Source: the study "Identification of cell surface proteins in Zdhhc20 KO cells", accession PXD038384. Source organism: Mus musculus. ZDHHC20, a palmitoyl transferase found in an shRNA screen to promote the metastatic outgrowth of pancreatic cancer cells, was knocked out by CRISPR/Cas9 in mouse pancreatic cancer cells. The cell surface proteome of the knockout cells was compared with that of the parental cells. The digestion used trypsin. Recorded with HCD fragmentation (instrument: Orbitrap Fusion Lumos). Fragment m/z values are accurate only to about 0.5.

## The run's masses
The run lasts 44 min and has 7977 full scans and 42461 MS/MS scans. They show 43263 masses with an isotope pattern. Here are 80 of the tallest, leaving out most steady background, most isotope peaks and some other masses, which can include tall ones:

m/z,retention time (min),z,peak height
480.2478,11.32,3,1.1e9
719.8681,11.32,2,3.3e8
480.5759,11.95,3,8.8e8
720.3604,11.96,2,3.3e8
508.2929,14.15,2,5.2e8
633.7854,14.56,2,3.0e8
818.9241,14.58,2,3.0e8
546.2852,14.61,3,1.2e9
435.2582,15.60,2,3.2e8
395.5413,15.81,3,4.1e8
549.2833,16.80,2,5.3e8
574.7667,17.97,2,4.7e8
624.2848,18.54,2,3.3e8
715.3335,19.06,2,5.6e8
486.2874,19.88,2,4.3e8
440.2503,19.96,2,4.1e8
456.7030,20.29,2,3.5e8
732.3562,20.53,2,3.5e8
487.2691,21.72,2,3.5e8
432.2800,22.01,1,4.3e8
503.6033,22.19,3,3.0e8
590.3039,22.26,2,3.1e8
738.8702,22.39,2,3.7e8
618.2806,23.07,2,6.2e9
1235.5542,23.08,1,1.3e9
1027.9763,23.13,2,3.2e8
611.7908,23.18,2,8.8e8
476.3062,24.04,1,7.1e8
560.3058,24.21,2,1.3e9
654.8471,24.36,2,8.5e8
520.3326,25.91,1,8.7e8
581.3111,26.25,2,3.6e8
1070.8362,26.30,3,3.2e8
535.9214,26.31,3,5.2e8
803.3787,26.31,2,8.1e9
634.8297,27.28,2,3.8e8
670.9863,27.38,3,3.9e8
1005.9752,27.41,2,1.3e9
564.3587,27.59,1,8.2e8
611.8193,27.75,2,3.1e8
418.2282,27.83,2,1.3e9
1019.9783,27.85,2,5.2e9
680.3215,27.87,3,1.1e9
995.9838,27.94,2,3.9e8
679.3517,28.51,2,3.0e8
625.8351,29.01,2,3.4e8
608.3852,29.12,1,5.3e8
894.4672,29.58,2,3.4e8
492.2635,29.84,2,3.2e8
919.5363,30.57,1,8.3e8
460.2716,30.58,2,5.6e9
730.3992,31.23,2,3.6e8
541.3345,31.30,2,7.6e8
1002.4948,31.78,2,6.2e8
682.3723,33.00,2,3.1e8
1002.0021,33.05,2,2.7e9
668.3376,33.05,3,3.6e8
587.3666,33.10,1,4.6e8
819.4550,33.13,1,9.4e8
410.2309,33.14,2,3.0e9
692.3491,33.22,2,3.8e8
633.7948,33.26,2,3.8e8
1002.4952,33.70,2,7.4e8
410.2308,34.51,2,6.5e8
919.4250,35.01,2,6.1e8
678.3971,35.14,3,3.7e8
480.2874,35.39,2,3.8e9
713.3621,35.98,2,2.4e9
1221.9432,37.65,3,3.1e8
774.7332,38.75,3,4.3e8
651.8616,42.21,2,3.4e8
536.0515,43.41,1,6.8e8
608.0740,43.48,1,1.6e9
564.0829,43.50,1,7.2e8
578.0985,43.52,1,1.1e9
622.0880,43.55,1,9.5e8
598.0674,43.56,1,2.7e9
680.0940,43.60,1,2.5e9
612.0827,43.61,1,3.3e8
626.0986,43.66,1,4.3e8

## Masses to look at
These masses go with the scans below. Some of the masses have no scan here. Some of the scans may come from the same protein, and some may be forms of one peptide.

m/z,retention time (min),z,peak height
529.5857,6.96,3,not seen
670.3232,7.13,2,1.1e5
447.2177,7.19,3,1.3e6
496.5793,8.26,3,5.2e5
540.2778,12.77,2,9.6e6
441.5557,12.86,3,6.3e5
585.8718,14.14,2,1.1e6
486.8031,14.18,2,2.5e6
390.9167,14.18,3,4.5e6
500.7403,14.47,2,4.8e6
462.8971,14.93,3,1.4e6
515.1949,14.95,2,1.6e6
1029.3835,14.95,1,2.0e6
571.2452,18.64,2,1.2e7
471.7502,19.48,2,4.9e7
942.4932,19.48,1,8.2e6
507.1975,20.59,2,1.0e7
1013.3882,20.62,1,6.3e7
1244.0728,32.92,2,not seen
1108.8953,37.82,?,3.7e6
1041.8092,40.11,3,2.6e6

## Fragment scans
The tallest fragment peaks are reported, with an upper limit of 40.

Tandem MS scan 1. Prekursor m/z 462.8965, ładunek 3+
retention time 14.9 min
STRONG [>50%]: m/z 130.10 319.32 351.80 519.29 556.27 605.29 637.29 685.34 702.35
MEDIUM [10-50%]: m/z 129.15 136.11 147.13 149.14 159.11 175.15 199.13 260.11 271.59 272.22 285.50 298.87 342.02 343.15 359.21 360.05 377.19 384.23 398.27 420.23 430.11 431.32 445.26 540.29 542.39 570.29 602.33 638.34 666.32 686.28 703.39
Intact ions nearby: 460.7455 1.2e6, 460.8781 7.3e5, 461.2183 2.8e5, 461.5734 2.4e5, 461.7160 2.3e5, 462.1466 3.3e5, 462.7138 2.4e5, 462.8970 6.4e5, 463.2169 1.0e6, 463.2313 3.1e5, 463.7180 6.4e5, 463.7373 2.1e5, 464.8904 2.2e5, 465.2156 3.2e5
Best candidate: LRNWDPGQDSAK
Certainty: highly likely
From: Cell surface hyaluronidase (Cemip2, Q5FWI3)
Matched peaks:
y_1-H2O+ 129.15
y_1+ 147.13
imm. W 159.11
y_7++ 351.80
b_3+ 384.23
y_4+ 420.23
b_4+ 570.29
y_6+ 605.29
y_11++ 637.29
b_5+ 685.34
b_5+ M+1 686.28
y_7+ 702.35
y_7+ M+1 703.39

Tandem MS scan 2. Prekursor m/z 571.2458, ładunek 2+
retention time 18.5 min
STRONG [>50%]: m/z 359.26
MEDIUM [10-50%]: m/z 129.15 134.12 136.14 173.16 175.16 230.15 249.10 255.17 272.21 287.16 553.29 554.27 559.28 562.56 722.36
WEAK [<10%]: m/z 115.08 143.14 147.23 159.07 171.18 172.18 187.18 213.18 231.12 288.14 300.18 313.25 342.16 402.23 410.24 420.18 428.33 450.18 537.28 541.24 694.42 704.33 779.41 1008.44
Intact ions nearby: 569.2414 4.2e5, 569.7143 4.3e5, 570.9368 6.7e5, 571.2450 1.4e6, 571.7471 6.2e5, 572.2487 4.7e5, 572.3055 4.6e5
Best candidate: KLADMYGGGDD
Certainty: almost certain
From: Cadherin-2 (Cdh2, P15116)
Matched peaks:
y_1+ 134.12
imm. Y 136.14
y_2+ 249.10
b_3+ 313.25
y_5-H2O+ 402.23
b_4-H2O+ 410.24
y_5+ 420.18
b_4+ 428.33
b_5-H2O+ 541.24
b_5+ 559.28
p-H2O++ 562.56
a_6+ 694.42
b_6-H2O+ 704.33
b_6+ 722.36
b_7+ 779.41
b_10+ 1008.44

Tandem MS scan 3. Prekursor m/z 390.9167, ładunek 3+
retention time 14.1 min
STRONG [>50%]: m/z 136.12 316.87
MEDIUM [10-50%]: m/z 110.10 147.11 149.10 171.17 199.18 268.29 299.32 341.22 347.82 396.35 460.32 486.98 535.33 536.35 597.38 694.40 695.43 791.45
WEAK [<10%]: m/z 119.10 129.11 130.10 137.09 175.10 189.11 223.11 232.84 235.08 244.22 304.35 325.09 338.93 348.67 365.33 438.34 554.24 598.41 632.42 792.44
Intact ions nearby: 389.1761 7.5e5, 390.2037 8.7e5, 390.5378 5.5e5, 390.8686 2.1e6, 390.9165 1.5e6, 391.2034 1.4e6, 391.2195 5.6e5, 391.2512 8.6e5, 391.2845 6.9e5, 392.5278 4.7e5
Best candidate: VVPLRPAPPPK
Certainty: highly likely
From: Cell surface hyaluronidase (Cemip2, Q5FWI3)
Matched peaks:
y_1-H2O+ 129.11
y_1+ 147.11
a_2+ 171.17
b_2+ 199.18
y_2+ 244.22
a_3+ 268.29
y_9+++ 325.09
y_3+ 341.22
y_4+ or y_8++ 438.34
y_9++ 486.98

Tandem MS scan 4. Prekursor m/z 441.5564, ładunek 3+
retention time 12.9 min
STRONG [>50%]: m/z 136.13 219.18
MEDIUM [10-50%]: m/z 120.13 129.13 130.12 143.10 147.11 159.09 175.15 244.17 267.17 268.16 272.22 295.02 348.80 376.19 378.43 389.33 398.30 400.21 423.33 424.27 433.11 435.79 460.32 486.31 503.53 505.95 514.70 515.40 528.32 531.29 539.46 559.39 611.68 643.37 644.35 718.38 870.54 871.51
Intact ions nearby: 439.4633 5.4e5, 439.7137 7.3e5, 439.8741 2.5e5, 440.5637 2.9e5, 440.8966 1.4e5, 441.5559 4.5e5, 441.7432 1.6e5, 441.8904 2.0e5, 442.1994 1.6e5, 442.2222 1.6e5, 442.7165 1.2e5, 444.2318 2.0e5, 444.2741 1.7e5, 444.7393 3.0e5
Best candidate: YMGTGGIDQKPR
Certainty: almost certain
From: Cell surface hyaluronidase (Cemip2, Q5FWI3)
Matched peaks:
imm. Y 136.13
y_1+ 175.15
a_2+ 267.17
y_2+ 272.22
b_2+ 295.02
b_8-H2O++ 389.33
b_8++ or y_7-H2O++ 398.30
y_3+ 400.21
y_9++ 486.31
y_10-H2O++ 505.95
y_10++ 514.70
y_4+ 528.32
y_5+ 643.37
y_5+ M+1 644.35
y_8+ 870.54
y_8+ M+1 871.51

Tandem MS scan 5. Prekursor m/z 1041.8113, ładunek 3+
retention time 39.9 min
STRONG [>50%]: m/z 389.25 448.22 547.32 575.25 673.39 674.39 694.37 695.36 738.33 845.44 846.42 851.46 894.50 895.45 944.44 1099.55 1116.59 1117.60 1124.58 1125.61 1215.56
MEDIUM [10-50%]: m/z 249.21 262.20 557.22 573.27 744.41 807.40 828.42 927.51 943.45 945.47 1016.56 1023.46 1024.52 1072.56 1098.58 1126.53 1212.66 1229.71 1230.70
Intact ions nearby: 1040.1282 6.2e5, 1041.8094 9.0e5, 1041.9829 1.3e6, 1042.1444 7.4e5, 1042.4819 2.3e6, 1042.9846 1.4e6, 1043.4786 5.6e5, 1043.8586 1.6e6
Best candidate: GLTFASDGSFPSDEGSSQEVTESLFVGESR as its M+1 isotope
Certainty: highly likely
From: Cell surface hyaluronidase (Cemip2, Q5FWI3)
Matched peaks:
y_2+ 262.20
y_4+ 448.22
y_5+ 547.32
y_6+ 694.37
y_6+ M+1 695.36
y_7+ 807.40
y_8+ 894.50
y_9+ 1023.46
y_10+ 1124.58

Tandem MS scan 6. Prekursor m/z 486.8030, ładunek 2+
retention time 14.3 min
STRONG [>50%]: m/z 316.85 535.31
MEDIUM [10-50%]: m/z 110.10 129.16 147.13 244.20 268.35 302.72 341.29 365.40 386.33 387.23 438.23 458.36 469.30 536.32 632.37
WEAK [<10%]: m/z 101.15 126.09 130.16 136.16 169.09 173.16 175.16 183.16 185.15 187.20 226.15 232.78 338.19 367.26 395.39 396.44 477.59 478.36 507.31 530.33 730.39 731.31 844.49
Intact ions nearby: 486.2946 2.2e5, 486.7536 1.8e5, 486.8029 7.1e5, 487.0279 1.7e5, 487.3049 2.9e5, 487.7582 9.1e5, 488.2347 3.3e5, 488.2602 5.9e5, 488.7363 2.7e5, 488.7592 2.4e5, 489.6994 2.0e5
Compared with scan 3, this peptide measures about 198.14 Da lighter. The two peak together, so the shorter may have broken off the longer in the ion source. Shared peaks include scan 3's y_1+, y_2+ and y_3+.
Best candidate: PLRPAPPPK
Certainty: almost certain
From: Cell surface hyaluronidase (Cemip2, Q5FWI3)
Matched peaks:
y_1-H2O+ 129.16
y_1+ 147.13
a_2+ 183.16
y_2-H2O+ 226.15
b_4++ 232.78
y_2+ 244.20
b_5++ 268.35
b_6++ 316.85
y_3+ 341.29
b_7++ 365.40
b_3+ 367.26
y_4+ 438.23
a_5+ 507.31
b_5+ 535.31
b_5+ M+1 536.32
b_6+ 632.37

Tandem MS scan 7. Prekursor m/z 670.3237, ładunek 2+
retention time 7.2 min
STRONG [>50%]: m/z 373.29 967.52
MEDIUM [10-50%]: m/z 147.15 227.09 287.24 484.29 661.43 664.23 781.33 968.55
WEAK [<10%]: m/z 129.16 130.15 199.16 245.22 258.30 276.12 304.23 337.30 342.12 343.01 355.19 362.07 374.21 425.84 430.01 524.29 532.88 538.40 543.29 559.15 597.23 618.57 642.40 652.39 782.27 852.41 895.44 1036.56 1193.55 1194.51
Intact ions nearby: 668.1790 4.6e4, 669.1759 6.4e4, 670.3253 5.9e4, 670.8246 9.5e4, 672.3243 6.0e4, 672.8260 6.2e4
Best candidate: FRPHQDADPEK
Certainty: almost certain
From: Cell surface hyaluronidase (Cemip2, Q5FWI3)
Matched peaks:
y_1-H2O+ 129.16
y_1+ 147.15
y_2-H2O+ 258.30
y_2+ 276.12
b_2-NH3+ 287.24
b_2+ 304.23
y_3-H2O+ 355.19
y_3+ or a_3+ 373.29
b_8++ 484.29
b_4+ 538.40
p-H2O++ 661.43
b_6+ 781.33
b_6+ M+1 782.27
b_7+ 852.41
b_8+ 967.52
b_8+ M+1 968.55
b_10+ 1193.55

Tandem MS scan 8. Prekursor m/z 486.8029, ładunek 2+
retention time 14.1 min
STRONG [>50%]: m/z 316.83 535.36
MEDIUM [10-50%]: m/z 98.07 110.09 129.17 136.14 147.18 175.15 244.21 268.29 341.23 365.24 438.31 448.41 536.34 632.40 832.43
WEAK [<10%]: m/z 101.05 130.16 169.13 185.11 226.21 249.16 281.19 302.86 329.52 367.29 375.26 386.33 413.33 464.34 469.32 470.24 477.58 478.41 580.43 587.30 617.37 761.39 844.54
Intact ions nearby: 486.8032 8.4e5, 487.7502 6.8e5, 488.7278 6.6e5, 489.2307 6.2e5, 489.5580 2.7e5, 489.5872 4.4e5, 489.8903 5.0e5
The same precursor as scan 6 and at about the same time. Shared peaks include that scan's b_5++, b_6+, b_6++, b_7++, y_1+, y_2+, y_3+ and y_4+.
Best candidate: PLRPAPPPK
Certainty: almost certain
From: Cell surface hyaluronidase (Cemip2, Q5FWI3)
Matched peaks:
y_1-H2O+ 129.17
y_1+ 147.18
y_2-H2O+ 226.21
y_2+ 244.21
b_5++ 268.29
b_6++ 316.83
y_3+ 341.23
b_7++ 365.24
b_3+ 367.29
y_4+ 438.31
b_4+ 464.34
b_5+ 535.36
b_5+ M+1 536.34
b_6+ 632.40

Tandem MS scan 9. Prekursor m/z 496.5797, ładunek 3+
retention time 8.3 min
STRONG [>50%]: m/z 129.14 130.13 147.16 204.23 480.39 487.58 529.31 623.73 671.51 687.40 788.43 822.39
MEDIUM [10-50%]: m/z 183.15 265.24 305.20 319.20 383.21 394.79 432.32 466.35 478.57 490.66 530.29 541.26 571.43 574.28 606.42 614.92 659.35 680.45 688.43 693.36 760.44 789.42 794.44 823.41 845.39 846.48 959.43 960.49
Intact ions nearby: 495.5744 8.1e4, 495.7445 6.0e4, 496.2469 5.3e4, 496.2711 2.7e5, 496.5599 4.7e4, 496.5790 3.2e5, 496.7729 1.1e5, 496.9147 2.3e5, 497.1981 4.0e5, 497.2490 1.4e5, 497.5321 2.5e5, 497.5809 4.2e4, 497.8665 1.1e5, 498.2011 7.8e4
Best candidate: TRYGSQEHPIGDK
Certainty: almost certain
From: Ras GTPase-activating protein 3 (Rasa3, Q60790)
Matched peaks:
y_1-H2O+ 129.14
y_1+ 147.16
y_5++ 265.24
y_3+ 319.20
y_4+ 432.32
b_8++ 480.39
p-H2O+++ 490.66
y_5+ 529.31
y_5+ M+1 530.29
b_12++ 671.51
b_6+ 693.36
a_7+ 794.44
b_7+ 822.39
b_7+ M+1 823.41
b_8+ 959.43
b_8+ M+1 960.49

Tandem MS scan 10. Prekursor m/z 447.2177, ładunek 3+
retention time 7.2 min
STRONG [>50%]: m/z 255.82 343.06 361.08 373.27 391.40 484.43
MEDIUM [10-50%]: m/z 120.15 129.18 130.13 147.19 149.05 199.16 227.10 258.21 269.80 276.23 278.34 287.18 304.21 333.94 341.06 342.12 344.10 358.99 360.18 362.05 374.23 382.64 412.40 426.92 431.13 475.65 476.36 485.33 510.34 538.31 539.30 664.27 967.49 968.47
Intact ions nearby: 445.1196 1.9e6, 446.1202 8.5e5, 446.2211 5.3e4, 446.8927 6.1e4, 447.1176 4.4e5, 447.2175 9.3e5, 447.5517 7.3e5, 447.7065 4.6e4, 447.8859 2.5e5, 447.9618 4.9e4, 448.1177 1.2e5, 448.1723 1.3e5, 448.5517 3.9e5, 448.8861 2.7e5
The same neutral mass as scan 7, at another charge and at about the same time. The peaks in common include that scan's b_2+, b_4+, b_8+, b_8++, y_1+ and y_2+.
Best candidate: FRPHQDADPEK
Certainty: almost certain
From: Cell surface hyaluronidase (Cemip2, Q5FWI3)
Matched peaks:
imm. F 120.15
y_1-H2O+ 129.18
y_1-NH3+ 130.13
y_1+ 147.19
y_2-H2O+ 258.21
b_4++ 269.80
y_2+ 276.23
b_2-NH3+ 287.18
b_2+ 304.21
b_5++ 333.94
y_3+ 373.27
y_3+ M+1 374.23
b_6++ 391.40
b_7++ 426.92
b_8++ 484.43
b_4+ 538.31
b_4+ M+1 539.30
b_8+ 967.49
b_8+ M+1 968.47

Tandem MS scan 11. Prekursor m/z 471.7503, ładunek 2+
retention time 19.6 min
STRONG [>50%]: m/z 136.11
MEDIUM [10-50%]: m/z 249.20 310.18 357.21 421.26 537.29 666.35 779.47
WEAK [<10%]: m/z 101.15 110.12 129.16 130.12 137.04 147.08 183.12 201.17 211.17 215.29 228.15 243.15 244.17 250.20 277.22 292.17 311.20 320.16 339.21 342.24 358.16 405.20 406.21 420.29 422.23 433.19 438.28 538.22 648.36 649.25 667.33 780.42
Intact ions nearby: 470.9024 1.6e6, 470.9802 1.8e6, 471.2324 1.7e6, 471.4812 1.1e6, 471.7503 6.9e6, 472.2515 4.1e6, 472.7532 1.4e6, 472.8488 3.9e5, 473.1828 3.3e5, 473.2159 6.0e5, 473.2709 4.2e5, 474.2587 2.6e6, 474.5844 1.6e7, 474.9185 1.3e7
Best candidate: YLEVQYK
Certainty: highly likely
Matched peaks:
y_1-H2O+ 129.16
y_1+ 147.08
a_2+ 249.20
b_2+ 277.22
y_2-H2O+ 292.17
y_2+ 310.18
b_3+ 406.21
y_3-H2O+ 420.29
y_3-NH3+ 421.26
y_3-NH3+ M+1 422.23
y_3+ 438.28
y_4+ 537.29
y_4+ M+1 538.22
y_5-H2O+ 648.36
y_5+ 666.35
y_5+ M+1 667.33
y_6+ 779.47
y_6+ M+1 780.42

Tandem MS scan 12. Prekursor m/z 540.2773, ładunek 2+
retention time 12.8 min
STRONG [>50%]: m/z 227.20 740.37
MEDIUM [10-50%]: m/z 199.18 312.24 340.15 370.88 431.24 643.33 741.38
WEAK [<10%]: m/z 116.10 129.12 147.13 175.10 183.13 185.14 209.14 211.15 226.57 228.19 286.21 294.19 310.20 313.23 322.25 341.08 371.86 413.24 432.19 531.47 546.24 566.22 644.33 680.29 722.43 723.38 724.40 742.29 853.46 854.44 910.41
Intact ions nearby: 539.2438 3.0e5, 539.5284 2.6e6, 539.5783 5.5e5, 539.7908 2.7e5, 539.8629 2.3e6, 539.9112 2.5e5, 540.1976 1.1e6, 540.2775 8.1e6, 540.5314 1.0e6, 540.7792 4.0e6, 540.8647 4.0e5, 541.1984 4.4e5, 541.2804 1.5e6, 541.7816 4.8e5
Best candidate: no reliable match

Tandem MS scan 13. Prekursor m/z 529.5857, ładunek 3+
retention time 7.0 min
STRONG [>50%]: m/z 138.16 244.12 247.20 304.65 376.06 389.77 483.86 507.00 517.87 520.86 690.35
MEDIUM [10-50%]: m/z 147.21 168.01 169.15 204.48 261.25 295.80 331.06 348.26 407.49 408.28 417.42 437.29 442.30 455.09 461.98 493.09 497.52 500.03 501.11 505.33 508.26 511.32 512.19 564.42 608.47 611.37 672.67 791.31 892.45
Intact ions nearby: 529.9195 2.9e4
Best candidate: HRNLSSTTDDESPK
Certainty: almost certain
From: Ladinin-1 (Lad1, P57016)
Matched peaks:
y_1+ 147.21
y_2+ 244.12
b_4++ 261.25
b_5++ 304.65
y_3+ 331.06
b_6++ 348.26
b_3+ 408.28
b_9++ 507.00
b_10++ 564.42
b_5+ 608.47
b_12++ 672.67
y_6+ 690.35
y_7+ 791.31
y_8+ 892.45

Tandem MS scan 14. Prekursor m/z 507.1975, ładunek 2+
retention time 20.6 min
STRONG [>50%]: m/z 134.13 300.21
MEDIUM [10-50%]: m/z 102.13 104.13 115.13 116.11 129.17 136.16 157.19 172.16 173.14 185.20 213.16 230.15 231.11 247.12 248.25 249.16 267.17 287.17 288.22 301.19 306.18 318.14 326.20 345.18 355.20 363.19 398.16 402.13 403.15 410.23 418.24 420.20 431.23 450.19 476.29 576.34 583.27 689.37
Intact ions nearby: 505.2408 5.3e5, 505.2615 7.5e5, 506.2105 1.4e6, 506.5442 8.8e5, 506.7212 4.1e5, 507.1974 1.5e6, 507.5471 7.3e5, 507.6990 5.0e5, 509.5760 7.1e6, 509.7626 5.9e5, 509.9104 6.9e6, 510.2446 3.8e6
Compared with scan 2, the neutral mass is about 128.10 Da lighter. Shared peaks include that scan's y_1+, y_2+ and y_5+. Shifted by that mass: scan 2's b_3+ to 185.20 (b_2+ here), b_4+ to 300.21 (b_3+ here), b_5+ to 431.23 (b_4+ here).
Best candidate: LADMYGGGDD
Certainty: almost certain
From: Cadherin-2 (Cdh2, P15116)
Matched peaks:
imm. M 104.13
y_1+ 134.13
imm. Y 136.16
a_2+ 157.19
b_2+ 185.20
y_2+ 249.16
b_3+ 300.21
y_3+ 306.18
y_4-H2O+ 345.18
y_4+ 363.19
y_5+ 420.20
b_4+ 431.23
b_5-H2O+ 576.34
y_6+ 583.27

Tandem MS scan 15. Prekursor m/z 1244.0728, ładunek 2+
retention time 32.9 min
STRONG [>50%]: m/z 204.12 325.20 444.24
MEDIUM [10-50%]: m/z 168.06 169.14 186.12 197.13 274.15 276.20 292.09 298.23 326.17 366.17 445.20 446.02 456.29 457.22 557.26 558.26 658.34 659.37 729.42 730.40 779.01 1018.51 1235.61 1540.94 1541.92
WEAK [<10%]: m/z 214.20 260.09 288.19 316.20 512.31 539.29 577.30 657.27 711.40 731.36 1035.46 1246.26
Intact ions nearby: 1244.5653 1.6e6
Best candidate: not identified

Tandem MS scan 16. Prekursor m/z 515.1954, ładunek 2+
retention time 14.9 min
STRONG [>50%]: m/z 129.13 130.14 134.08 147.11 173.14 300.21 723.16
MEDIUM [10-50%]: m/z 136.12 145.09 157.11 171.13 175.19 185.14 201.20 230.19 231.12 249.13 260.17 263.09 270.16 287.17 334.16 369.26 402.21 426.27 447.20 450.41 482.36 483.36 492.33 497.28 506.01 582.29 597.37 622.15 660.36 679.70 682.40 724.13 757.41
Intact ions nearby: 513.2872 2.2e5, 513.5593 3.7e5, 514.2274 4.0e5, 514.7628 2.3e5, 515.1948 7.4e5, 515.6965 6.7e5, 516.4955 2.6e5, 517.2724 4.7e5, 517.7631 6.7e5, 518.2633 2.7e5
Compared with scan 14, the neutral mass is about 16.00 Da heavier. The peaks in common include that scan's b_2+, b_3+, y_1+ and y_2+. Moved by the same mass: that scan's b_4+ to 447.20.
Best candidate: LADM(ox)YGGGDD
Certainty: almost certain
From: Cadherin-2 (Cdh2, P15116)
Matched peaks:
y_1+ 134.08
imm. Y 136.12
a_2+ 157.11
b_2+ 185.14
y_2+ 249.13
b_3+ 300.21
y_5-H2O+ 402.21
b_4+ 447.20
p-H2O++ 506.01
a_5+ 582.29

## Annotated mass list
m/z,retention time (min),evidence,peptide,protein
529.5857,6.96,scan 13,HRNLSSTTDDESPK,Lad1
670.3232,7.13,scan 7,FRPHQDADPEK,Cemip2
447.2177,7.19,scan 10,FRPHQDADPEK,Cemip2
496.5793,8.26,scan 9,TRYGSQEHPIGDK,Rasa3
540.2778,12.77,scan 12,unknown,-
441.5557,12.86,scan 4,YMGTGGIDQKPR,Cemip2
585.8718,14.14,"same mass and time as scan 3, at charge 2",VVPLRPAPPPK,Cemip2
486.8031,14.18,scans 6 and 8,PLRPAPPPK,Cemip2
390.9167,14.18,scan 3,VVPLRPAPPPK,Cemip2
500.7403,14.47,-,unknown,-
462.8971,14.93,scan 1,LRNWDPGQDSAK,Cemip2
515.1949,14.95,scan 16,LADM(ox)YGGGDD,Cdh2
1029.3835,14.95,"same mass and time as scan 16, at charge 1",LADM(ox)YGGGDD,Cdh2
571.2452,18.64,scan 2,KLADMYGGGDD,Cdh2
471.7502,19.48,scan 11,YLEVQYK,-
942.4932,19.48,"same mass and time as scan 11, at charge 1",YLEVQYK,-
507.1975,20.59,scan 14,LADMYGGGDD,Cdh2
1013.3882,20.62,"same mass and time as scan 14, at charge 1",LADMYGGGDD,Cdh2
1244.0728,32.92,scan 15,unknown,-
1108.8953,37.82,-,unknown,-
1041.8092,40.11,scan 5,GLTFASDGSFPSDEGSSQEVTESLFVGESR as its M+1 isotope,Cemip2

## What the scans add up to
- Scans 1, 3, 4, 5, 6, 7, 8 and 10: 6 peptides of Cell surface hyaluronidase (Cemip2, Q5FWI3). These scans cover residues 32-42, 120-131, 757-767, 807-836 and 847-858 of its 1383 residues.
- Scans 2, 14 and 16: 2 peptides of Cadherin-2 (Cdh2, P15116). These scans cover residues 896-906 of its 906 residues.